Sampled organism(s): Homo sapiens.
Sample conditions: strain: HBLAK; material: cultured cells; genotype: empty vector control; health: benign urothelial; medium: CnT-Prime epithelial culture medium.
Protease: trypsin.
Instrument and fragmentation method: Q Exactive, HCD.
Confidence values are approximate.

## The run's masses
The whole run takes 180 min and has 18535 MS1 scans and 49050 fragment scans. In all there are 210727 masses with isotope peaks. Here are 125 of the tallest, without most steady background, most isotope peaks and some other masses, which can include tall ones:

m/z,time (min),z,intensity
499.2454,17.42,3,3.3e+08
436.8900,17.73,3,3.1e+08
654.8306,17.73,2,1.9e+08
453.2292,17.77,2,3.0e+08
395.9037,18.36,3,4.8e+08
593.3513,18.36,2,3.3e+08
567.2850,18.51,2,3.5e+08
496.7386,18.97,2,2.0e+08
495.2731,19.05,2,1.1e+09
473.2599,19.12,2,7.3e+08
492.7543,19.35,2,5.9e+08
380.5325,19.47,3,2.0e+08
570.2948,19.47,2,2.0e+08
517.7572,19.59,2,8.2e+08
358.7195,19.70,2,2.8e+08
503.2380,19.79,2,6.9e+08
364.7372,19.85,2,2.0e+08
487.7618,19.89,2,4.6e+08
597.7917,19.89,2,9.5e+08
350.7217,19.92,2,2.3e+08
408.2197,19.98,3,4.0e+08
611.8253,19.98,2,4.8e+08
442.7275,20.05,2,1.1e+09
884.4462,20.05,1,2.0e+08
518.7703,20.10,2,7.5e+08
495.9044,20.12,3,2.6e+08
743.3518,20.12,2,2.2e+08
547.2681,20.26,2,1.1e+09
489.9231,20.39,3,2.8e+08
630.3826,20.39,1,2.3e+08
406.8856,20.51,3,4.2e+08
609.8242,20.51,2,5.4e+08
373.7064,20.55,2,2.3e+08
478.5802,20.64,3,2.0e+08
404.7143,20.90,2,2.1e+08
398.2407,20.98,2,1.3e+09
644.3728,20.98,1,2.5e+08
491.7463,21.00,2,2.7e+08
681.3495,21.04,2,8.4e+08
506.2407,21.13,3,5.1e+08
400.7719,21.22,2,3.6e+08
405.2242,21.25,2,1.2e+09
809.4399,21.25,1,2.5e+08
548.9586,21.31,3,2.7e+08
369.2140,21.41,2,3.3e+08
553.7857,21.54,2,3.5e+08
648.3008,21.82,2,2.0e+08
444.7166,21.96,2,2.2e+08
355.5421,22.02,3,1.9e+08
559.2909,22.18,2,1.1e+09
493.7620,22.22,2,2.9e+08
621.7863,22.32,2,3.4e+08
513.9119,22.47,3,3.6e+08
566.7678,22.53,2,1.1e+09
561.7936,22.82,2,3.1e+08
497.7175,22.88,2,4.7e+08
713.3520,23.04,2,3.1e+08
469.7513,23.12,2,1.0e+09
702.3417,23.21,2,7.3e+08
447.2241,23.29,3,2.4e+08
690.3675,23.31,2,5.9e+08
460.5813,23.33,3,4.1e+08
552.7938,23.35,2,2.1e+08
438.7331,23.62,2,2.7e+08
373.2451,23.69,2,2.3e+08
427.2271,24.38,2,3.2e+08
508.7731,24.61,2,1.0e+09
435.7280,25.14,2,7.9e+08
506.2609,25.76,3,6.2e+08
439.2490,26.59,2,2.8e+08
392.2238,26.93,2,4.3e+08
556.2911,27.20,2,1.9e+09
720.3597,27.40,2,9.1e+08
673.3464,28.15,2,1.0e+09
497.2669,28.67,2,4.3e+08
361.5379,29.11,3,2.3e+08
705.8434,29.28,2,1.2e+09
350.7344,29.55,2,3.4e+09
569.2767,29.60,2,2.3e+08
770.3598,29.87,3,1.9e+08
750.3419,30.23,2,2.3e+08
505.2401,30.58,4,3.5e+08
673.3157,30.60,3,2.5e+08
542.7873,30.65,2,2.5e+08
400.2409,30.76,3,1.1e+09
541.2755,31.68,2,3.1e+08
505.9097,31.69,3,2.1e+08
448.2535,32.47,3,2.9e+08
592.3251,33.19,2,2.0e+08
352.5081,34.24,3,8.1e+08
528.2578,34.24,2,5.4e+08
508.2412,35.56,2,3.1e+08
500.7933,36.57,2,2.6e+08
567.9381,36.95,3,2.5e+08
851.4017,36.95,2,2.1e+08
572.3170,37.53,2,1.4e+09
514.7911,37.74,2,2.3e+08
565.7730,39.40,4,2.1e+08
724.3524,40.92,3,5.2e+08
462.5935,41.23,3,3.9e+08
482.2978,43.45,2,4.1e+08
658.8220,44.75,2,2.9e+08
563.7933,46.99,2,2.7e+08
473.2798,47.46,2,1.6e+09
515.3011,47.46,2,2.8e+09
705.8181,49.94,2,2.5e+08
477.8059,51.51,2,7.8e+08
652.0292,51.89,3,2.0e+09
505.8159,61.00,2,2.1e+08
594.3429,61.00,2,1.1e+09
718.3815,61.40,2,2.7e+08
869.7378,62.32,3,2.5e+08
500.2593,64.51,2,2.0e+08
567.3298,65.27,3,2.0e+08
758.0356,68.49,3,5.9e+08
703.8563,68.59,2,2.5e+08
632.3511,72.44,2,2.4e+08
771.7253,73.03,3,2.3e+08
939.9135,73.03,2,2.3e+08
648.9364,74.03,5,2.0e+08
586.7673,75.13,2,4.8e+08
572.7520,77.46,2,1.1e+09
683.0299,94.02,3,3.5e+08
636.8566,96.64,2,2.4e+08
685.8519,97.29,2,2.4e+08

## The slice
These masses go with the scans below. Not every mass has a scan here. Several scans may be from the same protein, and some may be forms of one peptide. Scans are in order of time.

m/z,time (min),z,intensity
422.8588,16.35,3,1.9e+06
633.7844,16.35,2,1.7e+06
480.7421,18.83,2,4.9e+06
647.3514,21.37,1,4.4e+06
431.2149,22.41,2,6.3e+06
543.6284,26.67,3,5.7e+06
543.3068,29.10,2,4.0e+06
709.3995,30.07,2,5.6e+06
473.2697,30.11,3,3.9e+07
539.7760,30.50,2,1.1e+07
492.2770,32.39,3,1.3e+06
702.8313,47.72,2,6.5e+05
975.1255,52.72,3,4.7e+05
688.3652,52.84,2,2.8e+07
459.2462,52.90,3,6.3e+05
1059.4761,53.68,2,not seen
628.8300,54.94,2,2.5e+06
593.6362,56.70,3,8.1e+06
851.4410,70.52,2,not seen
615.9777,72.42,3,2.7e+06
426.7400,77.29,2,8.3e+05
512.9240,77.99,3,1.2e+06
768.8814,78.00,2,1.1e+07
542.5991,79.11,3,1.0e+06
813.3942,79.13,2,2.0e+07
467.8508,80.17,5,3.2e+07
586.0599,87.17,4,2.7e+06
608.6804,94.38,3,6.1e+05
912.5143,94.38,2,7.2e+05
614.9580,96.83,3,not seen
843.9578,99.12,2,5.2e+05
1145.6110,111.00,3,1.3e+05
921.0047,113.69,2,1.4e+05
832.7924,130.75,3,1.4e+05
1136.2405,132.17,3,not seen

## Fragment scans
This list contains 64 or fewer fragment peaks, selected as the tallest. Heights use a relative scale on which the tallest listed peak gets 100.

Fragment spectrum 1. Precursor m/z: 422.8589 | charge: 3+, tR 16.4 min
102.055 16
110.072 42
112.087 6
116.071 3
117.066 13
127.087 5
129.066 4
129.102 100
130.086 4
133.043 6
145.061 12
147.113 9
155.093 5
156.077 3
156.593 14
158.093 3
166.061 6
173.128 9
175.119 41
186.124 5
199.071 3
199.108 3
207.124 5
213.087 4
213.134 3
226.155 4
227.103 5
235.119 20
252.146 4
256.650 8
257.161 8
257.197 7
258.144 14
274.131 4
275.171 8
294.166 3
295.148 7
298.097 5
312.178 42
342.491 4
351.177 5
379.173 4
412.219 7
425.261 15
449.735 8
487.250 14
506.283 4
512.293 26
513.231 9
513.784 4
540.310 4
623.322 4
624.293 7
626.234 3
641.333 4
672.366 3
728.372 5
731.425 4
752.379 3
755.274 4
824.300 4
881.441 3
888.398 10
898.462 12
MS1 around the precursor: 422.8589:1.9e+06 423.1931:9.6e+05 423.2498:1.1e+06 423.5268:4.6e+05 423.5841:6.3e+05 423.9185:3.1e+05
Matched peaks: Imm-E at 102.055, Imm-H at 110.072, Imm-R-NH3 at 112.087, a2 at 117.066, Imm-C(cam) at 133.043, b2 at 145.061, y2^2 at 156.593, y1-NH3 at 158.093, y1 at 175.119, int. PH-CO at 207.124, y3^2 at 213.134, int. PH at 235.119, y4^2 at 256.650, y2-H2O at 294.166, y2-NH3 at 295.148, int. HC[Carbamidomethyl] at 298.097, y2 at 312.178, y8^3 at 342.491, a4 at 351.177, b4 at 379.173, y3 at 425.261, y4 at 512.293, y8^2 at 513.231, y5-H2O at 623.322, b6 at 626.234, y5 at 641.333, y6 at 728.372, b7 at 755.274, b8-H2O at 824.300, y7 at 888.398
Best hit: SGPHC[Carbamidomethyl]SESIHR
Estimated confidence: very high
Source protein: Lysosomal Pro-X carboxypeptidase (PRCP, P42785)

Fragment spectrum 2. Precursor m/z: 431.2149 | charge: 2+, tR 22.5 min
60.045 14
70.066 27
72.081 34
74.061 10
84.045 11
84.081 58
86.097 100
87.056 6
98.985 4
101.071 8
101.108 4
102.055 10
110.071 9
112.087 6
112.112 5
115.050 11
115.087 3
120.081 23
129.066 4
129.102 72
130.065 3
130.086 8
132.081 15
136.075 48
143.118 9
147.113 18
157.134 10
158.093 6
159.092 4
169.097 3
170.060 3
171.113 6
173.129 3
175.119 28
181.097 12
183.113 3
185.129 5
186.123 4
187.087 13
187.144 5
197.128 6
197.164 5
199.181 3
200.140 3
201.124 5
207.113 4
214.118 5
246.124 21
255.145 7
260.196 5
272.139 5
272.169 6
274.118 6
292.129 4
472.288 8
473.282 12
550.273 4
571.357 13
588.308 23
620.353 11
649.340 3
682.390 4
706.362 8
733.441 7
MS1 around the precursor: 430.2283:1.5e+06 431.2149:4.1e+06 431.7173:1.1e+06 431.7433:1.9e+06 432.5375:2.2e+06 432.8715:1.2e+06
Matched peaks: -
Best hit: unknown

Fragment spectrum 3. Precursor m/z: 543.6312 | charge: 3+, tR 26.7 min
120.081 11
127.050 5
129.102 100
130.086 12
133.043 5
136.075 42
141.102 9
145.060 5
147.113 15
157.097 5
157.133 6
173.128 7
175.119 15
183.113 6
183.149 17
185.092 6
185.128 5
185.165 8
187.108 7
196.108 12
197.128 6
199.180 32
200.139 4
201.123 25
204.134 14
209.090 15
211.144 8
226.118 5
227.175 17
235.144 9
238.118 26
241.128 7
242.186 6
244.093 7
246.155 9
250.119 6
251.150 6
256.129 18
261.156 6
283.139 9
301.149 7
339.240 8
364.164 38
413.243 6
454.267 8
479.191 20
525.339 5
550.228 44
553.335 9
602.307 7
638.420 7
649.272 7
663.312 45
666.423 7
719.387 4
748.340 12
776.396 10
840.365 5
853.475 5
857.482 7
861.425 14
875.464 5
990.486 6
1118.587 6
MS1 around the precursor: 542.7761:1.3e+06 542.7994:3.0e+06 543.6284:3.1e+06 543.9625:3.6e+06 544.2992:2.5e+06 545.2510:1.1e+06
Matched peaks: y1-H2O at 129.102, y1-NH3 at 130.086, Imm-C(cam) at 133.043, a1 at 145.060, y1 at 147.113, y2-NH3 at 187.108, y2 at 204.134, b2-H2O at 283.139, b2 at 301.149, int. KPL at 339.240, y3 at 364.164, int. PLKD at 454.267, y4 at 479.191, y5 at 550.228, int. PLKDV at 553.335, y6 at 663.312, y7 at 776.396, b7 at 853.475, y8 at 875.464, y9 at 990.486, y10 at 1118.587
Best hit: [Carbamidomethyl]-DKPLKDVIIADC[Carbamidomethyl]GK
Estimated confidence: low
Not ruled out: DK[Carbamidomethyl]PLKDVIIADC[Carbamidomethyl]GK, very low
Localization is not certain.
Source protein: Peptidyl-prolyl cis-trans isomerase B (PPIB, P23284), if the peptide is right

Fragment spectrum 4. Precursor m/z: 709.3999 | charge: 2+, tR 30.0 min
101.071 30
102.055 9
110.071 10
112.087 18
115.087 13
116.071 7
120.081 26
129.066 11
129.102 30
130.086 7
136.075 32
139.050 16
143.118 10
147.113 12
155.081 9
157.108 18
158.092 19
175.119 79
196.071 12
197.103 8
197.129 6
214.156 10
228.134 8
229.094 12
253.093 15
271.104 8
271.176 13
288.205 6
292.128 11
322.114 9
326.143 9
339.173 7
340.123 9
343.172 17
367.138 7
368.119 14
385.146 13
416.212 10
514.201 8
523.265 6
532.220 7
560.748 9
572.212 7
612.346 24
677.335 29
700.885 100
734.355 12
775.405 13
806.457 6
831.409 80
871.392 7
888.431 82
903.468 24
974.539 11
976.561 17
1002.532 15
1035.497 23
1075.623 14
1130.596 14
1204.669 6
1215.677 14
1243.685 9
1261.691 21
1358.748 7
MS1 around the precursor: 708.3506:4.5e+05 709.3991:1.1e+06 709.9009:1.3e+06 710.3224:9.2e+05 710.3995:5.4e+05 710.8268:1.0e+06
Matched peaks: Imm-Q at 101.071, Imm-E at 102.055, Imm-R-NH3 at 112.087, Imm-Y at 136.075, y1-H2O at 157.108, y1-NH3 at 158.092, y1 at 175.119, b2-NH3 at 197.103, y2-NH3 at 271.176, y2 at 288.205, b3-NH3 at 326.143, b3 at 343.172, b6 at 612.346, parent-NH3^2 at 700.885, b7 at 775.405, y6 at 806.457, b8 at 903.468, a9 at 974.539, y8 at 976.561, b9 at 1002.532, y9 at 1075.623, b10 at 1130.596, y10 at 1204.669, a11 at 1215.677, b11 at 1243.685, y11 at 1261.691
Best hit: RGEVGIYQVQLR
Estimated confidence: very high
Source protein: Integrin beta-4 (ITGB4, P16144)

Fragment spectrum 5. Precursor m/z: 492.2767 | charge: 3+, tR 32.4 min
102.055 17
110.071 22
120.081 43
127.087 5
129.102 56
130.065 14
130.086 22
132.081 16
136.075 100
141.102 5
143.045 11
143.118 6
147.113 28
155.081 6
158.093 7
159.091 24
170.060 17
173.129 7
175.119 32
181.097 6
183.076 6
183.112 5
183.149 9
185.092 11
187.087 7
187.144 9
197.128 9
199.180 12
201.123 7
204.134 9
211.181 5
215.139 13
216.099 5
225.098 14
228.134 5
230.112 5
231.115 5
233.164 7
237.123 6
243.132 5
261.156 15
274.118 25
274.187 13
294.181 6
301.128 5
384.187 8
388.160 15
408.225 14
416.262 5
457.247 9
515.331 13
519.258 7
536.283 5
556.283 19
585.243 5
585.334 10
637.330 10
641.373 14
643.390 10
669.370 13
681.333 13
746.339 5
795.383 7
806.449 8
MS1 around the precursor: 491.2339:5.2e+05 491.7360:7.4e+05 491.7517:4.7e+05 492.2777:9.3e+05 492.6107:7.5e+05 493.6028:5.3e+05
Relative to scan 4, the neutral mass is about 57.02 Da heavier. The peaks in common include scan 4's y1 and y6. Shifted by that mass: scan 4's b6 to 669.370.
Matched peaks: Imm-E at 102.055, Imm-Y at 136.075, y1-NH3 at 158.093, y1 at 175.119, y3 at 416.262, y4 at 515.331, int. YQVQ at 519.258, b5 at 556.283, a6 at 641.373, y5 at 643.390, b6 at 669.370, y6 at 806.449
Best hit: [Carbamidomethyl]-RGEVGIYQVQLR
Estimated confidence: low
Source protein: Integrin beta-4 (ITGB4, P16144), if the peptide is right

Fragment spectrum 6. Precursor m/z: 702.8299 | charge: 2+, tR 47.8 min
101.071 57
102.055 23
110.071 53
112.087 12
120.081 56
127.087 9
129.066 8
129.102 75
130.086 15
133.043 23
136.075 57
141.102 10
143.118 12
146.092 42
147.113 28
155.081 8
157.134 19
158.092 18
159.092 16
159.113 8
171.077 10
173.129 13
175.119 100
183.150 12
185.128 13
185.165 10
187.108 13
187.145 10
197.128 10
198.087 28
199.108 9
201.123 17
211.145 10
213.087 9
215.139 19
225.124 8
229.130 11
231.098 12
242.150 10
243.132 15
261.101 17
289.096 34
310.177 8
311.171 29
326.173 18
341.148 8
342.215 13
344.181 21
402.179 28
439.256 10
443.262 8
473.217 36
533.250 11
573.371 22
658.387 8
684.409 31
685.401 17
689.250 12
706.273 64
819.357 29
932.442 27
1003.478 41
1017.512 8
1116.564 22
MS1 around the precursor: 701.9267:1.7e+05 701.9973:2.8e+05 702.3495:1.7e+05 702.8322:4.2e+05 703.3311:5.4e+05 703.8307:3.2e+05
Matched peaks: a1 at 101.071, Imm-R-NH3 at 112.087, b1 at 129.066, Imm-C(cam) at 133.043, y1-NH3 at 158.092, y1 at 175.119, a2 at 261.101, b2 at 289.096, b3 at 402.179, b4 at 473.217, y5-NH3 at 689.250, y5 at 706.273, y6 at 819.357, y7 at 932.442, y8 at 1003.478, y9 at 1116.564
Best hit: [Carbamidomethyl]-AC[Carbamidomethyl]LALLPC[Carbamidomethyl]C[Carbamidomethyl]NR
Estimated confidence: high
Source protein: Integrin beta-4 (ITGB4, P16144)

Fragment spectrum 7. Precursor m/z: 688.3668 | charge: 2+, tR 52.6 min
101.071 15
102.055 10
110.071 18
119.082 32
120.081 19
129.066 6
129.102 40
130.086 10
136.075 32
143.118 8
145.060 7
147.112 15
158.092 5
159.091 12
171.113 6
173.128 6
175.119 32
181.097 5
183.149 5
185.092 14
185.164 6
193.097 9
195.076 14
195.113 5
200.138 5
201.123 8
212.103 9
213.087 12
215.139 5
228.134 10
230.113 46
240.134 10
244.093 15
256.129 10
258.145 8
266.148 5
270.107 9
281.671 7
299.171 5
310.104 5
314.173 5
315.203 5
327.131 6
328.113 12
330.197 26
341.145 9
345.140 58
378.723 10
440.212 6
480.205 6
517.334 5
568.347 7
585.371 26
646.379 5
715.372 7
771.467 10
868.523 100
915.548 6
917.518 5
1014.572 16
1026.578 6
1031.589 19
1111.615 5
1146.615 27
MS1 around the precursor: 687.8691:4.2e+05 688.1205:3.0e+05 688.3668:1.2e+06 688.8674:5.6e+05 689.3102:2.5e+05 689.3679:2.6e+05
Matched peaks: Imm-Q at 101.071, Imm-Y at 136.075, y1-NH3 at 158.092, y1 at 175.119, int. PS at 185.092, b2-H2O at 212.103, b2-NH3 at 213.087, int. TL at 215.139, b2 at 230.113, int. QD at 244.093, b3-H2O at 327.131, b3-NH3 at 328.113, b3 at 345.140, y5-NH3 at 568.347, y5 at 585.371, y7 at 771.467, y8 at 868.523, y9 at 1031.589, y10 at 1146.615
Best hit: TQDYPSVPTLVR
Estimated confidence: very high
Source protein: Integrin beta-4 (ITGB4, P16144)

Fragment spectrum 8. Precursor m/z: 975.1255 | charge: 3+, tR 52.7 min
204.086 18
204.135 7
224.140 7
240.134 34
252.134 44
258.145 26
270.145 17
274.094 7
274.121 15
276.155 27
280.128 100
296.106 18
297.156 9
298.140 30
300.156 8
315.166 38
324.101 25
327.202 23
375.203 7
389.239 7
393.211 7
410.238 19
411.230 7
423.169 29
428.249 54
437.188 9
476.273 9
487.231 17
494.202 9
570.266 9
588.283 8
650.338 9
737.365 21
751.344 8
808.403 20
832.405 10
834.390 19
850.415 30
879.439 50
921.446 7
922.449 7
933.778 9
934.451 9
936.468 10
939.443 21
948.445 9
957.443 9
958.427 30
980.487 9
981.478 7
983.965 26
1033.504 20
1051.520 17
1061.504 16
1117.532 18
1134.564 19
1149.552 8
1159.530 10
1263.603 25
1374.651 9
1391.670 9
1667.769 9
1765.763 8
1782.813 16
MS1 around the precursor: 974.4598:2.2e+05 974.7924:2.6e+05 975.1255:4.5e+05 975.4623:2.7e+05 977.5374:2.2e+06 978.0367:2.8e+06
Matched peaks: -
Best hit: unassigned

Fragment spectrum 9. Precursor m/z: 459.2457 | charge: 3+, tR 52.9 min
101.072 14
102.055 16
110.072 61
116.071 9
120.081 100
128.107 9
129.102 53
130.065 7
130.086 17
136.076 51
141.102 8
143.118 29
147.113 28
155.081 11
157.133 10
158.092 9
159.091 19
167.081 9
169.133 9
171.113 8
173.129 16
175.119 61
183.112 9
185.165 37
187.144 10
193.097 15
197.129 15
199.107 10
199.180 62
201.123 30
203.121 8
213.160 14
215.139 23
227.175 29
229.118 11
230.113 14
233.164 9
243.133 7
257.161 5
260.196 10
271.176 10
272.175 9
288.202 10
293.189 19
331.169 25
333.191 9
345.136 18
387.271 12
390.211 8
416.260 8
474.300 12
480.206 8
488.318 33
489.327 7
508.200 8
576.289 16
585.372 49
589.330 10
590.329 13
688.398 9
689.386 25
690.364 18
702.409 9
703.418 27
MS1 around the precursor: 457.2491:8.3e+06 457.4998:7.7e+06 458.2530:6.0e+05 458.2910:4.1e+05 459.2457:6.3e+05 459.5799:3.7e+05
The same neutral mass as scan 7, at another charge and at about the same time. The peaks in common include that scan's b2, b3, y1 and y5.
Matched peaks: Imm-Q at 101.072, Imm-Y at 136.076, y1-NH3 at 158.092, y1 at 175.119, b2 at 230.113, y2-NH3 at 257.161, y5^2 at 293.189, b3 at 345.136, y3 at 387.271, a4 at 480.206, y4 at 488.318, b4 at 508.200, y5 at 585.372
Best hit: TQDYPSVPTLVR
Estimated confidence: very high
Source protein: Integrin beta-4 (ITGB4, P16144)

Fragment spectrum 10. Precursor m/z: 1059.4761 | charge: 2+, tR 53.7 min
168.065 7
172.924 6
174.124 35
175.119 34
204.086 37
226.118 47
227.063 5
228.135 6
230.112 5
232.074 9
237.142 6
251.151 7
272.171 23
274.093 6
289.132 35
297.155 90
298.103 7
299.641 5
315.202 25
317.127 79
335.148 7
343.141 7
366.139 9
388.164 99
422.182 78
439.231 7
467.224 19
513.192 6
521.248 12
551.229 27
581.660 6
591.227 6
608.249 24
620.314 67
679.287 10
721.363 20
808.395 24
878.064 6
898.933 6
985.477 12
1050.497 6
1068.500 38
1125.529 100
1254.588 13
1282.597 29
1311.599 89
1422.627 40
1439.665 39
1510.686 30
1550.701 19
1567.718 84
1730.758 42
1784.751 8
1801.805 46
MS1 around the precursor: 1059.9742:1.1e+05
Matched peaks: y1 at 175.119, int. C[Carbamidomethyl]A at 232.074, a2 at 289.132, b2 at 317.127, y2 at 335.148, b3 at 388.164, y3 at 422.182, y4 at 521.248, b4 at 551.229, b5 at 608.249, b6 at 679.287, y6 at 721.363, y7 at 808.395, y9-H2O at 1050.497, y9 at 1068.500, y10 at 1125.529, y11 at 1254.588, y12 at 1311.599, y13-NH3 at 1422.627, y13 at 1439.665, y14 at 1510.686, y15-NH3 at 1550.701, y15 at 1567.718, y16 at 1730.758, y17 at 1801.805
Best hit: [Carbamidomethyl]-VC[Carbamidomethyl]AYGAQGEGPYSSLVSC[Carbamidomethyl]R
Estimated confidence: high
Source protein: Integrin beta-4 (ITGB4, P16144)

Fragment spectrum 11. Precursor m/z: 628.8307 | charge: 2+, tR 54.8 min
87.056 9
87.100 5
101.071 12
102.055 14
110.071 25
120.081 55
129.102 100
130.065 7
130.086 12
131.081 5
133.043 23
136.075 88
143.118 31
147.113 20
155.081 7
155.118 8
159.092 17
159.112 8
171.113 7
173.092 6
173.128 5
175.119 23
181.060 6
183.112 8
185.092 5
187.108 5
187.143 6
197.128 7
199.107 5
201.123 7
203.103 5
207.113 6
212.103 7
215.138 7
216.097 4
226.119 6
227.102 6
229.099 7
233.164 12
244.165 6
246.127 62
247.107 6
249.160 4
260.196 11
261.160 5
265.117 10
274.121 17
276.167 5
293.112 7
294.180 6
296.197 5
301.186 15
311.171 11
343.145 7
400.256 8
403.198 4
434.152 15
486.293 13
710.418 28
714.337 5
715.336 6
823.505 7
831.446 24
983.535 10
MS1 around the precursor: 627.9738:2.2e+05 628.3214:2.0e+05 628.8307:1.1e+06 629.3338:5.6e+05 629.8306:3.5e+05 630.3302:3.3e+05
Matched peaks: Imm-N at 87.056, y1-H2O at 129.102, y1-NH3 at 130.086, a1 at 133.043, y1 at 147.113, y2 at 244.165, a2 at 246.127, b2 at 274.121, y3 at 301.186, int. PNV at 311.171, y4 at 400.256, b3 at 434.152, y7 at 710.418, y8 at 823.505, y9 at 983.535
Best hit: C[Carbamidomethyl]LC[Carbamidomethyl]LPNVVGPK
Estimated confidence: very high
Source protein: Laminin subunit beta-3 (LAMB3, Q13751)

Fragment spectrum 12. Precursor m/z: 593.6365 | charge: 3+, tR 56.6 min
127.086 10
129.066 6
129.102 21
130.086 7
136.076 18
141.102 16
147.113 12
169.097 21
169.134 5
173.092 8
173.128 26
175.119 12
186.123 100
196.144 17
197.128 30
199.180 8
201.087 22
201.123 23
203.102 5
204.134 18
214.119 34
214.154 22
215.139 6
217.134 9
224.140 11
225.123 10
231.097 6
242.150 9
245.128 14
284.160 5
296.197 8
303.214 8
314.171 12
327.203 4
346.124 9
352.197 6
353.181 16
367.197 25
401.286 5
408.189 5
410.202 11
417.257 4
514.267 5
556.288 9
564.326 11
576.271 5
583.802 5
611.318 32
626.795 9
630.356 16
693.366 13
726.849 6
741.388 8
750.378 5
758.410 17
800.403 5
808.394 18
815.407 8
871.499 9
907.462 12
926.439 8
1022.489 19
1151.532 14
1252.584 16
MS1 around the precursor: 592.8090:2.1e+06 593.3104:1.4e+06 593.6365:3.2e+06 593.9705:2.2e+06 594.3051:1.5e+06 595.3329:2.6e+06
Matched peaks: y1-H2O at 129.102, y1-NH3 at 130.086, y1 at 147.113, a2 at 186.123, b2 at 214.119, b3 at 327.203, int. TED at 346.124, y3 at 417.257, y4 at 564.326, y9^2 at 576.271, y10^2 at 626.795, y5 at 693.366, y12^2 at 726.849, y6 at 808.394, y7 at 907.462, y8 at 1022.489, y9 at 1151.532, y10 at 1252.584
Best hit: NVISLTEDVDEFRNK
Estimated confidence: very high
Source protein: Integrin beta-4 (ITGB4, P16144)

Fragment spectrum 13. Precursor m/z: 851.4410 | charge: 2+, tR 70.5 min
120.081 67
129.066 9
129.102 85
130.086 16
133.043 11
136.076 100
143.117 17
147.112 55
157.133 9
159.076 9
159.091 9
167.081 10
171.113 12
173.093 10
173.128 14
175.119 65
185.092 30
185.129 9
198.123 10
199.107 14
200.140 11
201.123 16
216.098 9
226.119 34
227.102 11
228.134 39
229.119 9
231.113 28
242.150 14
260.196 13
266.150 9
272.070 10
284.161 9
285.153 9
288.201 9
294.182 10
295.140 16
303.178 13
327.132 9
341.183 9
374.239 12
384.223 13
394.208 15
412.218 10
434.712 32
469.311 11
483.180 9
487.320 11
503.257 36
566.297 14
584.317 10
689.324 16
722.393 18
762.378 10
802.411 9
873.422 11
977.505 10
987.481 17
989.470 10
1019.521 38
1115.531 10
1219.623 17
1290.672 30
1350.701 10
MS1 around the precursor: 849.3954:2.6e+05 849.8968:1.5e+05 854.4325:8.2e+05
Matched peaks: b1 at 129.066, y1-H2O at 129.102, y1-NH3 at 130.086, Imm-C(cam) at 133.043, y1 at 147.112, a2 at 198.123, b2 at 226.119, y2 at 260.196, int. PSV-H2O at 266.150, int. PSV at 284.161, a3 at 285.153, b3-H2O at 295.140, y3 at 374.239, a4 at 384.223, b4-H2O at 394.208, b4 at 412.218, y4-H2O at 469.311, y4 at 487.320, b6-H2O at 566.297, y6 at 762.378, y9 at 1019.521, y11 at 1219.623, y12 at 1290.672
Best hit: [Carbamidomethyl]-APSVATVGSIC[Carbamidomethyl]DLNLK
Estimated confidence: high
Source protein: Filamin-B (FLNB, O75369)

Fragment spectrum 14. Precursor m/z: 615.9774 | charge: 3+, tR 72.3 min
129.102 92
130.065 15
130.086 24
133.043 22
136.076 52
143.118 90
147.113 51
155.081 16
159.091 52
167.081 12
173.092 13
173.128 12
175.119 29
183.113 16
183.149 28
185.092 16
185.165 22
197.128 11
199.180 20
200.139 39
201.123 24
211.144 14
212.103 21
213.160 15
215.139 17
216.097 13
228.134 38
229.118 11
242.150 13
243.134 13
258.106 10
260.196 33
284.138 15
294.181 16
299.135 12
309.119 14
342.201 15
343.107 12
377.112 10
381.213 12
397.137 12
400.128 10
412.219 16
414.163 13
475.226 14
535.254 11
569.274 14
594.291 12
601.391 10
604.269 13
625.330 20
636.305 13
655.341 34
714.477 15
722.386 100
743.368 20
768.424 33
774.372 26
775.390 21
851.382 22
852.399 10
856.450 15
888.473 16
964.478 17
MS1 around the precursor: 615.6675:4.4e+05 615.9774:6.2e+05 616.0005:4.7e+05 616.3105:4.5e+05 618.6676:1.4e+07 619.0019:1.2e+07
Matched peaks: y1-H2O at 129.102, y1-NH3 at 130.086, a1 at 143.118, y1 at 147.113, Imm-W at 159.091, y2 at 294.181, int. PNS at 299.135, y3 at 381.213, int. PNSD at 414.163, y5 at 625.330, y6 at 722.386
Best hit: [Carbamidomethyl]-LKEPWPNSDPPFSFK
Estimated confidence: very low
Source protein: Integrin beta-4 (ITGB4, P16144), if the peptide is right

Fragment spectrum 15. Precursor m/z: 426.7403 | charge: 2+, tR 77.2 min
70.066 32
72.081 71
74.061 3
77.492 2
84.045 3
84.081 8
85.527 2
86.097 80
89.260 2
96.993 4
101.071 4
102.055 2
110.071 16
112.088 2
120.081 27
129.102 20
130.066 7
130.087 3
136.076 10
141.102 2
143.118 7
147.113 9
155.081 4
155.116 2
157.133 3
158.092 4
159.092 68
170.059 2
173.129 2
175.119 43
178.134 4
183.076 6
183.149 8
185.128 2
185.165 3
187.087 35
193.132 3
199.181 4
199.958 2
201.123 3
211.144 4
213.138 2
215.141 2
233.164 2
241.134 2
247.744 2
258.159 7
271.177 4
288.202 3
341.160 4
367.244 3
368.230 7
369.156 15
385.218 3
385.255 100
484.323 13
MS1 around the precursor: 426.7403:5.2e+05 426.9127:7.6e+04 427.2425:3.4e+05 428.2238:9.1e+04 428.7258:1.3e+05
Matched peaks: Imm-P at 70.066, Imm-V at 72.081, a1 at 84.045, Imm-L/I at 86.097, Imm-Q at 101.071, Imm-R-NH3 at 112.088, a2 at 155.081, y1-NH3 at 158.092, Imm-W at 159.092, y1 at 175.119, b2 at 183.076, int. PL-CO at 183.149, int. PL at 211.144, y2-NH3 at 271.177, y2 at 288.202, a3 at 341.160, y3-H2O at 367.244, y3-NH3 at 368.230, b3 at 369.156, y3 at 385.255, y4 at 484.323
Best hit: [Gln->pyro-Glu]-QAWVPLR
Estimated confidence: very high
Source protein: Inactive tyrosine-protein kinase 7 (PTK7, Q13308)

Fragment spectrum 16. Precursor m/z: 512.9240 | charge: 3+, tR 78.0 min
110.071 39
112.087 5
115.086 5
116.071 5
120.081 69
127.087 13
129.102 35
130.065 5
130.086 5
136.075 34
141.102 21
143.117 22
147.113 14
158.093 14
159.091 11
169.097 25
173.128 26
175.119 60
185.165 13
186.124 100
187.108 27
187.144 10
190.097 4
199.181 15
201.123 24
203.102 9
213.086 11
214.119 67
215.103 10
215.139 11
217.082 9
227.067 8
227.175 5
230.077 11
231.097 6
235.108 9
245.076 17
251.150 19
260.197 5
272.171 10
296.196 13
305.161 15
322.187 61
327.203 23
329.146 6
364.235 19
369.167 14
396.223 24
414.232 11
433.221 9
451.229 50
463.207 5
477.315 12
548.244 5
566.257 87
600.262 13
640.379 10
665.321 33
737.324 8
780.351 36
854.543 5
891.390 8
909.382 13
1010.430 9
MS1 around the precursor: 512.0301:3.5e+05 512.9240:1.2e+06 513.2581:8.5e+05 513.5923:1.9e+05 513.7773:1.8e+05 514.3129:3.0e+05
Against scan 12, the neutral mass is about 242.14 Da lighter. The peaks in common include scan 12's b2 and b3. Moved by the same mass: scan 12's y3 to 175.119 (y1 here), y4 to 322.187 (y2 here), y5 to 451.229 (y3 here), y6 to 566.257 (y4 here), y7 to 665.321 (y5 here).
Matched peaks: Imm-R-NH3 at 112.087, Imm-F at 120.081, y1-NH3 at 158.093, int. IS-CO at 173.128, y1 at 175.119, a2 at 186.124, int. DV-CO at 187.108, int. LT-CO at 187.144, int. IS at 201.123, int. TE-CO at 203.102, int. TE-H2O at 213.086, b2 at 214.119, int. DV at 215.103, int. LT at 215.139, int. ED-CO at 217.082, int. ED-H2O at 227.067, int. TE at 231.097, int. ED at 245.076, y2-NH3 at 305.161, y2 at 322.187, b3 at 327.203, b4-H2O at 396.223, b4 at 414.232, y3-H2O at 433.221, y3 at 451.229, y4-H2O at 548.244, y4 at 566.257, y5 at 665.321, y6 at 780.351, y7-H2O at 891.390, y7 at 909.382, y8 at 1010.430
Best hit: NVISLTEDVDEFR
Estimated confidence: very high
Source protein: Integrin beta-4 (ITGB4, P16144)

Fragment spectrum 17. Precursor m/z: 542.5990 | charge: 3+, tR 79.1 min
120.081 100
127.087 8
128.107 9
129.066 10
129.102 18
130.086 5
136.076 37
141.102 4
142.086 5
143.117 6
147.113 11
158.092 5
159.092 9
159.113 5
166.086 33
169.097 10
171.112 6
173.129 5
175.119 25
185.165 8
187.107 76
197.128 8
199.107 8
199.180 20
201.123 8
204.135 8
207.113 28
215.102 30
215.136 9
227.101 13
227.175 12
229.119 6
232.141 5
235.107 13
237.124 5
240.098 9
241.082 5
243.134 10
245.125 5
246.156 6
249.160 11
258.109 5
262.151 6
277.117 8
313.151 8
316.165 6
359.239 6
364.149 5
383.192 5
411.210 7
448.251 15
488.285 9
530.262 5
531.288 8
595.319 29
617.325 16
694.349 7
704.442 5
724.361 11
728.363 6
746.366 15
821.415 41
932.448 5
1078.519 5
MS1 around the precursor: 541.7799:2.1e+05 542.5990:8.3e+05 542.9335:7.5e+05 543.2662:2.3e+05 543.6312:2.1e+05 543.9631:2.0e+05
Matched peaks: Imm-F at 120.081, y1-NH3 at 158.092, y1 at 175.119, a2 at 187.107, int. PE-CO at 199.107, int. SF-CO at 207.113, b2 at 215.102, int. PE at 227.101, int. SF at 235.107, int. EQ-H2O at 240.098, y2-NH3 at 245.125, int. EQ at 258.109, y2 at 262.151, int. FE at 277.117, int. SFE at 364.149, b4-H2O at 383.192, y7^2 at 411.210, y4 at 448.251, b5-H2O at 530.262, y5 at 595.319, y6 at 724.361, y7 at 821.415, y8-NH3 at 932.448, y9 at 1078.519
Best hit: DVVSFEQPEFSVSR
Estimated confidence: very high
Source protein: Integrin beta-4 (ITGB4, P16144)

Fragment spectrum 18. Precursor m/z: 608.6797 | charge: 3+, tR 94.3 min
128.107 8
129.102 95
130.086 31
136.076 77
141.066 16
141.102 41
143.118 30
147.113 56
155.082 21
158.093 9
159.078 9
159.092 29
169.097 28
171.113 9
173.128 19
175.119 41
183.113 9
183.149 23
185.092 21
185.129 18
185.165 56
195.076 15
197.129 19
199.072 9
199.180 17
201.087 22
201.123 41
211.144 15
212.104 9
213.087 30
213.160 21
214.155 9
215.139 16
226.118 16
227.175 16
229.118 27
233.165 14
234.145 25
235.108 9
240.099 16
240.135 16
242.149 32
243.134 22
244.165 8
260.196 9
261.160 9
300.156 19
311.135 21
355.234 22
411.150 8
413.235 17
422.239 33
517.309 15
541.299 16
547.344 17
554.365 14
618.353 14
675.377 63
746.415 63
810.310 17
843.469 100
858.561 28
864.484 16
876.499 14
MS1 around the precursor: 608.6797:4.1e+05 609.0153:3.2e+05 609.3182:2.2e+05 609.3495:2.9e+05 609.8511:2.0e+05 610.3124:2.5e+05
Matched peaks: y1-NH3 at 158.093, y1 at 175.119, a2 at 214.155, int. PAG at 226.118, b2 at 242.149, int. VEA at 300.156, b3 at 355.234, y9-H2O^2 at 413.235, y9^2 at 422.239, y5 at 517.309, y6 at 618.353, y7 at 675.377, y8 at 746.415, y9 at 843.469, b8-H2O at 864.484
Best hit: QLLVEAIDVPAGTATLGR
Estimated confidence: high
Source protein: Integrin beta-4 (ITGB4, P16144)

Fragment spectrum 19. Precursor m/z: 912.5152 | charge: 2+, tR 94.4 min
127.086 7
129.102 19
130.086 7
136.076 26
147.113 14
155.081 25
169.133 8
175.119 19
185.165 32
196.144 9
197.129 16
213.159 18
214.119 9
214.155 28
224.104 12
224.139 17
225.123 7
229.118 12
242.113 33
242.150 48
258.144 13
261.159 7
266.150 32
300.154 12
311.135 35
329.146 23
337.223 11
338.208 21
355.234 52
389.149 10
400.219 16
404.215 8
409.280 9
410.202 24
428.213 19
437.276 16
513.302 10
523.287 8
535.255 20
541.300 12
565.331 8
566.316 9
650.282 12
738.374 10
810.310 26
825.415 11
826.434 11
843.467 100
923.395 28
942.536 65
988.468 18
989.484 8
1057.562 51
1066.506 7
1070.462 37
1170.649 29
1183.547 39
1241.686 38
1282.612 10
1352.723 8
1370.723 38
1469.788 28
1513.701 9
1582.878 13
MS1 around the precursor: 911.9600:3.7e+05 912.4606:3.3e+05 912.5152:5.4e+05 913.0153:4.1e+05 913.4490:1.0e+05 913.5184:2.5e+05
The same neutral mass as scan 18, in a different charge state and at about the same time. The peaks in common include that scan's b2, b3, y1 and y9.
Matched peaks: int. VP-CO at 169.133, y1 at 175.119, int. VP at 197.129, a2 at 214.155, b2-H2O at 224.139, b2-NH3 at 225.123, int. VE at 229.118, b2 at 242.150, int. VEA at 300.154, b3-H2O at 337.223, b3-NH3 at 338.208, b3 at 355.234, b4-NH3 at 437.276, b5-H2O at 565.331, b5-NH3 at 566.316, y9-NH3 at 826.434, y9 at 843.467, y10 at 942.536, y11 at 1057.562, y12 at 1170.649, y13 at 1241.686, y14-H2O at 1352.723, y14 at 1370.723, y15 at 1469.788, y16 at 1582.878
Best hit: QLLVEAIDVPAGTATLGR
Estimated confidence: very high
Source protein: Integrin beta-4 (ITGB4, P16144)
Probably co-isolated: VLPGSSVLFLC[Carbamidomethyl]DMQEK/2 at m/z 911.96, with y1 at 147.113, b2 at 213.159, y3 at 404.215, y4 at 535.255, b6 at 541.300, y5 at 650.282, y6 at 810.310, y7 at 923.395, y8 at 1070.462, y9 at 1183.547, y10 at 1282.612, y13 at 1513.701

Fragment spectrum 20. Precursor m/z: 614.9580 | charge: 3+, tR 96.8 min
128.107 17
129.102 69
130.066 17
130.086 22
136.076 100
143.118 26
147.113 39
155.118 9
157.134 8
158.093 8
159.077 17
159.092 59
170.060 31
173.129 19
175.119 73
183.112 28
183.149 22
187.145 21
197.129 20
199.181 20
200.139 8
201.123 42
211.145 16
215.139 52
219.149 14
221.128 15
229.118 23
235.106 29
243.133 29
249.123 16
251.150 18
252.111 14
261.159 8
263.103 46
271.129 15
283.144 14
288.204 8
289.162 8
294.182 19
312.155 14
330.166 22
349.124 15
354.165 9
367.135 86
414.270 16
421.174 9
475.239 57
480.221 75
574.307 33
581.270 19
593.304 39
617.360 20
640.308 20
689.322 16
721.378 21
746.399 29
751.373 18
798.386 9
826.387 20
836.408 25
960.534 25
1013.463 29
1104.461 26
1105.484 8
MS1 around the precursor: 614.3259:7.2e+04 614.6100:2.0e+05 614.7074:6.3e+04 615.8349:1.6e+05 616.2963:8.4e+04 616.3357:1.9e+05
Matched peaks: Imm-Y at 136.076, y1-NH3 at 158.093, a2 at 159.077, Imm-W at 159.092, y1 at 175.119, y2 at 289.162, y3 at 475.239, y4 at 574.307, b6-H2O at 640.308, y5 at 721.378, b7-H2O at 826.387, y6 at 836.408, b9-H2O at 1104.461
Best hit: EGSLRDWYDFVWNR
Estimated confidence: high
Source protein: Germinal-center associated nuclear protein (MCM3AP, O60318)

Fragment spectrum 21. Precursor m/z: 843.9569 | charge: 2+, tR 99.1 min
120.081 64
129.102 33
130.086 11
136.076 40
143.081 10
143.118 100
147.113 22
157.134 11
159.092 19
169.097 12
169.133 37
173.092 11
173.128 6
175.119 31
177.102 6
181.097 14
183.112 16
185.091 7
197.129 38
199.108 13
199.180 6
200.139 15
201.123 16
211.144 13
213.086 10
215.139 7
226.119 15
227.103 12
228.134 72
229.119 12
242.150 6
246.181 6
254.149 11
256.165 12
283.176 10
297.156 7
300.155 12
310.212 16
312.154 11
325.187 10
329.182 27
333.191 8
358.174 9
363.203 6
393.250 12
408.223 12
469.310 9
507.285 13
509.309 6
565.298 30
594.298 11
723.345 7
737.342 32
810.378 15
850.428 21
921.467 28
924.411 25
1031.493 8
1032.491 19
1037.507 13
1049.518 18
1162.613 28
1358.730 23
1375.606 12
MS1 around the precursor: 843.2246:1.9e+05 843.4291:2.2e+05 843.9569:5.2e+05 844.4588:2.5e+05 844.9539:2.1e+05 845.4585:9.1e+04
Matched peaks: Imm-F at 120.081, y1-H2O at 129.102, y1-NH3 at 130.086, a1 at 143.118, y1 at 147.113, int. PV-CO at 169.133, int. TP-H2O at 181.097, int. PV at 197.129, int. TP at 199.108, a2 at 200.139, b2 at 228.134, int. LQ at 242.150, y2 at 246.181, int. PVL at 310.212, b3 at 329.182, y3 at 393.250, b4-H2O at 408.223, int. PVLQA at 509.309, y5 at 565.298, y7 at 737.342, y8 at 850.428, y9 at 921.467, y10-NH3 at 1032.491, y10 at 1049.518, y11 at 1162.613, y13 at 1358.730
Best hit: [Carbamidomethyl]-LGTPVLQALGDGDFVK
Estimated confidence: moderate
Source protein: Phosphoenolpyruvate carboxykinase [GTP], mitochondrial (PCK2, Q16822), if the peptide is right

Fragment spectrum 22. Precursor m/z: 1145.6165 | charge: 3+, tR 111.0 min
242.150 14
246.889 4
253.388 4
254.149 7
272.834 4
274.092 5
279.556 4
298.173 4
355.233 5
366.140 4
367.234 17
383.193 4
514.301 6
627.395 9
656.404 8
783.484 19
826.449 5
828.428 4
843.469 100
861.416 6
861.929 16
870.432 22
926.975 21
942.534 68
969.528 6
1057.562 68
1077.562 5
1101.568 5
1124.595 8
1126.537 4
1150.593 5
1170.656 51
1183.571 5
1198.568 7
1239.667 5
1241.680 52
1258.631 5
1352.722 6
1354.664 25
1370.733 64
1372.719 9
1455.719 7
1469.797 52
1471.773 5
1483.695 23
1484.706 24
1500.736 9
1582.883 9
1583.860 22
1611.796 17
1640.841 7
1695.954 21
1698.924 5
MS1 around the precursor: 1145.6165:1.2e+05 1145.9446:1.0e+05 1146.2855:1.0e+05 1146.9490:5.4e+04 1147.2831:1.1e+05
Compared with scan 19, the neutral mass is about 1610.81 Da heavier. Recurring here: scan 19's y9, y10, y11, y12, y13, y14, y15 and y16.
Matched peaks: int. QL at 242.150, b2 at 254.149, int. QLL at 355.233, b3 at 367.234, int. DVPA at 383.193, b4 at 514.301, b5 at 627.395, b6 at 783.484, y9-NH3 at 826.449, y9 at 843.469, b14-H2O^2 at 861.416, b14-NH3^2 at 861.929, b14^2 at 870.432, b15^2 at 926.975, y10 at 942.534, y11 at 1057.562, b9 at 1124.595, y12 at 1170.656, y13 at 1241.680, y14-H2O at 1352.722, b11 at 1354.664, y14 at 1370.733, y15 at 1469.797, b12 at 1483.695, b12+i at 1484.706, y16 at 1582.883, b13 at 1611.796, y17 at 1695.954
Best hit: [Carbamidomethyl]-VPLFIRPEDDDEKQLLVEAIDVPAGTATLGR
Estimated confidence: moderate
Source protein: Integrin beta-4 (ITGB4, P16144), if the peptide is right

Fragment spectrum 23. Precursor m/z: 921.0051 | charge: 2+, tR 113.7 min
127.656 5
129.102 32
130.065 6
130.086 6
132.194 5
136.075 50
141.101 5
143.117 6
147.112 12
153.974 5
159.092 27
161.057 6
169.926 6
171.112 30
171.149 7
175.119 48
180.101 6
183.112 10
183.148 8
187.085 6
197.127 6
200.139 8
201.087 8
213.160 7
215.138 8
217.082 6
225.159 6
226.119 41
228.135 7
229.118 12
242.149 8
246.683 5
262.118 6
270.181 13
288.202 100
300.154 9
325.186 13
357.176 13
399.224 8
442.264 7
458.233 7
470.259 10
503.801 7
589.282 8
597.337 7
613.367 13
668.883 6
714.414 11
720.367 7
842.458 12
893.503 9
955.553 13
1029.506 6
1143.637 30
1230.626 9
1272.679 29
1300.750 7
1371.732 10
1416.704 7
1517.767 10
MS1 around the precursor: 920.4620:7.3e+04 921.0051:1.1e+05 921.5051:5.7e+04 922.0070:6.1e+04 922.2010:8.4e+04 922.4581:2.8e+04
Matched peaks: a2 at 143.117, b2 at 171.112, y1 at 175.119, int. TL-H2O at 197.127, int. EA at 201.087, int. LV at 213.160, int. TL at 215.138, int. ES at 217.082, int. VE at 229.118, int. LQ at 242.149, b3 at 270.181, y2 at 288.202, int. VEA at 300.154, b4 at 399.224, a5 at 442.264, b5 at 470.259, y5 at 613.367, y6 at 714.414, y8 at 955.553, y10 at 1143.637, y11 at 1272.679
Best hit: GLVEAVESTLQTPLDIR
Estimated confidence: very high
Source protein: Tripartite motif-containing protein 14 (TRIM14, Q14142)

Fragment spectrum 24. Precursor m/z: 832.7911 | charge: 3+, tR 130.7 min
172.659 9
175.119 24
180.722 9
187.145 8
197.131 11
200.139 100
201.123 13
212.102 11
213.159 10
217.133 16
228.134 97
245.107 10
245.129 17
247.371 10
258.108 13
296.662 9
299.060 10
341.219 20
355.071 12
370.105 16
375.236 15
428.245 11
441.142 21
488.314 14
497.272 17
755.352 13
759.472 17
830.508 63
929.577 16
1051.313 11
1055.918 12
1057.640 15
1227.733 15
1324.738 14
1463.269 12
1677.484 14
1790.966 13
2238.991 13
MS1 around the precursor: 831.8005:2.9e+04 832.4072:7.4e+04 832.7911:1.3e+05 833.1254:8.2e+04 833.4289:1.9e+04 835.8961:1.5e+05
Matched peaks: y1 at 175.119, a2 at 200.139, int. LS at 201.123, int. VL at 213.159, b2 at 228.134, int. EQ at 258.108, b3 at 341.219, y3 at 375.236, b4 at 428.245, y4 at 488.314, b5-H2O at 497.272, y7 at 759.472, y8 at 830.508, y9 at 929.577, y10 at 1057.640, y12 at 1227.733
Best hit: [Carbamidomethyl]-AVLSSPAVTEQEVAQVASAILSLR
Estimated confidence: low
Source protein: Laminin subunit beta-3 (LAMB3, Q13751), if the peptide is right

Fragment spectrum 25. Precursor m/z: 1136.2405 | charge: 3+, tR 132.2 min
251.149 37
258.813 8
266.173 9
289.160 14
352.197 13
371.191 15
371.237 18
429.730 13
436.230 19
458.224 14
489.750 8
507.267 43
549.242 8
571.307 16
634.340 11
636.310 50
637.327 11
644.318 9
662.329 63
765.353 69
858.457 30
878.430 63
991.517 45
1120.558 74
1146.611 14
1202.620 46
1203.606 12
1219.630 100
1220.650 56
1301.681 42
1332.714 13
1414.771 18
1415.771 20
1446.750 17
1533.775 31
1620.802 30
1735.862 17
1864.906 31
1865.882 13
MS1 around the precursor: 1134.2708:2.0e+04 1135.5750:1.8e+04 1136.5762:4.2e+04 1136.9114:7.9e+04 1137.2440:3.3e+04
Matched peaks: b2 at 251.149, y2 at 289.160, b3 at 352.197, b6-H2O^2 at 371.191, b7^2 at 429.730, y3 at 436.230, y4 at 507.267, int. HTYF at 549.242, y5 at 636.310, b5-H2O at 644.318, b5 at 662.329, y6 at 765.353, b7 at 858.457, y7 at 878.430, y8 at 991.517, y9 at 1120.558, b11 at 1202.620, y10 at 1219.630, b12 at 1301.681, y11 at 1332.714, b13 at 1414.771, b13+i at 1415.771, y12 at 1446.750, y13 at 1533.775, y14 at 1620.802, y15 at 1735.862, y16 at 1864.906
Best hit: LHTYFPVSSLGVLQEDSSNIVELLEEAFNR
Estimated confidence: very high
Source protein: Integrin beta-4 (ITGB4, P16144)

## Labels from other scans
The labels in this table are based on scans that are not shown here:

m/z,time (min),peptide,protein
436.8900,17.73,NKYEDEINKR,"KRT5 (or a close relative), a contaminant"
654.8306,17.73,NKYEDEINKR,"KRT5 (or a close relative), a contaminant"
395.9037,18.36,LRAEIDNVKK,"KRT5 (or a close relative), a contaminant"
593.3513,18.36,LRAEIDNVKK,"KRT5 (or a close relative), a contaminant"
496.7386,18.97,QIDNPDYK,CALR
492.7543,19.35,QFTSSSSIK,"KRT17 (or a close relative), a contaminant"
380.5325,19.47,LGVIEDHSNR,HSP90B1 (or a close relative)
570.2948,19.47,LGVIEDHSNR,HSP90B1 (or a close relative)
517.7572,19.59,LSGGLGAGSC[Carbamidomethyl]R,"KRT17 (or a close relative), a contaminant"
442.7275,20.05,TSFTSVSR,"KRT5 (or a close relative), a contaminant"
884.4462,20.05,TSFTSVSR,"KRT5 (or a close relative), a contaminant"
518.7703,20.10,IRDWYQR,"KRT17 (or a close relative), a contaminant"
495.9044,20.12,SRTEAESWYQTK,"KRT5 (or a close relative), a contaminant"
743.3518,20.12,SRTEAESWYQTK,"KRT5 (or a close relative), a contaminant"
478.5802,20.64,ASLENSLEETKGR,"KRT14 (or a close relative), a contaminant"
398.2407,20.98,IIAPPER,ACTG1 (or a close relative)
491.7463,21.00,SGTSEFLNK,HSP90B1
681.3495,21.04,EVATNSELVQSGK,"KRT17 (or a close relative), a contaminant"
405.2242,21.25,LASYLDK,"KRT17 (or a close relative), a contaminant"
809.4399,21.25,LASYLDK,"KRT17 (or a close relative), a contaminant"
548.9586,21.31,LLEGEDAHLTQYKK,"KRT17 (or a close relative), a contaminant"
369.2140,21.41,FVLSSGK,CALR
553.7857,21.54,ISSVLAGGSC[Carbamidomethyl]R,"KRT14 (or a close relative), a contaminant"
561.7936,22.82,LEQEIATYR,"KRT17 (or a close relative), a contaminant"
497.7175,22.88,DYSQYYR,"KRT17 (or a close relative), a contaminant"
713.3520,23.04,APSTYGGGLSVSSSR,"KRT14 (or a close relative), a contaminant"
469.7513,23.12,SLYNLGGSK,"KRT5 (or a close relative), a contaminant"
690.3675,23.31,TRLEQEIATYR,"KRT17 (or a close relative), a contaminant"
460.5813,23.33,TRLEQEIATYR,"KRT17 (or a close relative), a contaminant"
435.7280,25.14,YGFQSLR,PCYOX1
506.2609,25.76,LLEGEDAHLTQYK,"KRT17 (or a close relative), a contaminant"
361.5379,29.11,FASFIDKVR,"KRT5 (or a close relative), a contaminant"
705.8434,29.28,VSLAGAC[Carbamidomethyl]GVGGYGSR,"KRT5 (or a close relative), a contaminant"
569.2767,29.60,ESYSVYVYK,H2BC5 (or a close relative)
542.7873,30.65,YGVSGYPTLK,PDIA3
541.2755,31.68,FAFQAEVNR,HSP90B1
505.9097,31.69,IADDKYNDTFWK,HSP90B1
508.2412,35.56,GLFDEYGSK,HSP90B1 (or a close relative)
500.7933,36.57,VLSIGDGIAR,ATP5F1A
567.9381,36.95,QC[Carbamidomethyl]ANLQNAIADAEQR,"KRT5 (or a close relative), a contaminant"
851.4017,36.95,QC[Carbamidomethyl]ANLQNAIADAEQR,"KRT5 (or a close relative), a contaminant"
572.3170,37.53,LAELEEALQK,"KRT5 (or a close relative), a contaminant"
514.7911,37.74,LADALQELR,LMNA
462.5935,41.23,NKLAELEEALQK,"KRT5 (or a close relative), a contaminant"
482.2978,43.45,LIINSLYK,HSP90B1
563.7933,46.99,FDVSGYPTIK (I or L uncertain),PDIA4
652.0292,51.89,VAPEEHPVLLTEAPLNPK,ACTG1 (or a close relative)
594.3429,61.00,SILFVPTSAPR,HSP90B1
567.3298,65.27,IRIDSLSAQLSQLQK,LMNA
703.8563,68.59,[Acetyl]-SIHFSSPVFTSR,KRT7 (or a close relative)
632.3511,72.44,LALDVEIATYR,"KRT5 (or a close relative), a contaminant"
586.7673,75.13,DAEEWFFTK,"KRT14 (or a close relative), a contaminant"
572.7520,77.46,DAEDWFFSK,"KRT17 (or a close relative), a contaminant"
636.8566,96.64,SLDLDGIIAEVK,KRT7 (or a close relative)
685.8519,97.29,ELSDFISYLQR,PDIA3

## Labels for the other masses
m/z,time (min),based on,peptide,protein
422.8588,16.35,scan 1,SGPHC[Carbamidomethyl]SESIHR,PRCP
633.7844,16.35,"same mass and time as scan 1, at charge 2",SGPHC[Carbamidomethyl]SESIHR,PRCP
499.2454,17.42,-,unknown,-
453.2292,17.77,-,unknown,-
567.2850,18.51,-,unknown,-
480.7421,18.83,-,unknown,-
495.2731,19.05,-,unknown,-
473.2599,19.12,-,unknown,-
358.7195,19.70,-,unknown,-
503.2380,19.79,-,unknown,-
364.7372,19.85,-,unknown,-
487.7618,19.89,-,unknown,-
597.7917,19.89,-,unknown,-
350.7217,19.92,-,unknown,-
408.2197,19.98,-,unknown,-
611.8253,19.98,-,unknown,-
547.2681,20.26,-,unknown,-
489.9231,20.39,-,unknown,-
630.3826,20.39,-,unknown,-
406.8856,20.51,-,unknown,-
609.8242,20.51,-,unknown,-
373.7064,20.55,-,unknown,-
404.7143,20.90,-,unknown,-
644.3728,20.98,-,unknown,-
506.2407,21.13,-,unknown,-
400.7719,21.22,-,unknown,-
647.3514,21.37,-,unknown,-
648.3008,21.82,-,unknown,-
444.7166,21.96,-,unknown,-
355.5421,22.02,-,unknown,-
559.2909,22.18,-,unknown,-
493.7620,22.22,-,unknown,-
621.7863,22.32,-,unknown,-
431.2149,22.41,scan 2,unknown,-
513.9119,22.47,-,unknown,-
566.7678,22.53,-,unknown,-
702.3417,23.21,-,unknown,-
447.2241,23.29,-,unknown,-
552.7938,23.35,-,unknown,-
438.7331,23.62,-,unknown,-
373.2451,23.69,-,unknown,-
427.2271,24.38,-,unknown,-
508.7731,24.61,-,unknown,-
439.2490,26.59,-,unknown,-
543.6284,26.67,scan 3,[Carbamidomethyl]-DKPLKDVIIADC[Carbamidomethyl]GK (uncertain),"PPIB, if the peptide is right"
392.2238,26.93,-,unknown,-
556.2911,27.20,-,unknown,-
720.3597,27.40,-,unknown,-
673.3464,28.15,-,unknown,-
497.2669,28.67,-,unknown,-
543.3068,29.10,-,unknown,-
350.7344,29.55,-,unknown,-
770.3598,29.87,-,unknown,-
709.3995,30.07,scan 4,RGEVGIYQVQLR,ITGB4
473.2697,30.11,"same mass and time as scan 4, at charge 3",RGEVGIYQVQLR,ITGB4
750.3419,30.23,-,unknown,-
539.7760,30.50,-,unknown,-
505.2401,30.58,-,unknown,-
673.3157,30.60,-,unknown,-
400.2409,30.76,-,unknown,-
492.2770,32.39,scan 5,[Carbamidomethyl]-RGEVGIYQVQLR (uncertain),"ITGB4, if the peptide is right"
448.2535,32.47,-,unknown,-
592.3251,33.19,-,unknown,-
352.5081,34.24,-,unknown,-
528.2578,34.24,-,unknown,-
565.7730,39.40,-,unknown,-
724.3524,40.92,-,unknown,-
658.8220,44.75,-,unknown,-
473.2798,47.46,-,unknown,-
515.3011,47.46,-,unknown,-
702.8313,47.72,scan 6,[Carbamidomethyl]-AC[Carbamidomethyl]LALLPC[Carbamidomethyl]C[Carbamidomethyl]NR,ITGB4
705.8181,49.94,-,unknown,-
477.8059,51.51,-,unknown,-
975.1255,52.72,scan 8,unknown,-
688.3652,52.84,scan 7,TQDYPSVPTLVR,ITGB4
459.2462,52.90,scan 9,TQDYPSVPTLVR,ITGB4
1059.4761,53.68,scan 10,[Carbamidomethyl]-VC[Carbamidomethyl]AYGAQGEGPYSSLVSC[Carbamidomethyl]R,ITGB4
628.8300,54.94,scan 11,C[Carbamidomethyl]LC[Carbamidomethyl]LPNVVGPK,LAMB3
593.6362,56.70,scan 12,NVISLTEDVDEFRNK,ITGB4
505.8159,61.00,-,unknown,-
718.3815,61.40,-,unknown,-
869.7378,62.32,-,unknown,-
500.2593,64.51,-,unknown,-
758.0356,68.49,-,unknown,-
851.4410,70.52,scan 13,[Carbamidomethyl]-APSVATVGSIC[Carbamidomethyl]DLNLK,FLNB
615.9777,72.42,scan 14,[Carbamidomethyl]-LKEPWPNSDPPFSFK (only a guess),"ITGB4, if the peptide is right"
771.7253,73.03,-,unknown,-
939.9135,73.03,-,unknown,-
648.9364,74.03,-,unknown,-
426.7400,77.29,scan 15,[Gln->pyro-Glu]-QAWVPLR,PTK7
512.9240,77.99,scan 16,NVISLTEDVDEFR,ITGB4
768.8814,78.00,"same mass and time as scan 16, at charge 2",NVISLTEDVDEFR,ITGB4
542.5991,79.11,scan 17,DVVSFEQPEFSVSR,ITGB4
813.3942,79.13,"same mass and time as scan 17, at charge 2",DVVSFEQPEFSVSR,ITGB4
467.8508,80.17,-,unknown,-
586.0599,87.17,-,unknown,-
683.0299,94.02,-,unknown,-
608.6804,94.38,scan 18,QLLVEAIDVPAGTATLGR,ITGB4
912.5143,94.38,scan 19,QLLVEAIDVPAGTATLGR,ITGB4
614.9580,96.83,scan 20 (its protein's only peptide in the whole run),EGSLRDWYDFVWNR,MCM3AP (rests on one peptide)
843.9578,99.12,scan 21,[Carbamidomethyl]-LGTPVLQALGDGDFVK (uncertain),"PCK2, if the peptide is right"
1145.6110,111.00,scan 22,[Carbamidomethyl]-VPLFIRPEDDDEKQLLVEAIDVPAGTATLGR (uncertain),"ITGB4, if the peptide is right"
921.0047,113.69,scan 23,GLVEAVESTLQTPLDIR,TRIM14
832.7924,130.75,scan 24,[Carbamidomethyl]-AVLSSPAVTEQEVAQVASAILSLR (only a guess),"LAMB3, if the peptide is right"
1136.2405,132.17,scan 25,LHTYFPVSSLGVLQEDSSNIVELLEEAFNR,ITGB4

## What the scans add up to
- Scans 4, 6, 7, 9, 10, 12, 16, 17, 18, 19 and 25: 9 peptides of Integrin beta-4 (ITGB4, P16144). These scans cover residues 205-219, 301-312, 336-365, 402-413, 741-751, 959-976, 990-1003 and 1196-1214 of its 1822 residues. Scans 5, 14 and 22 may belong here too.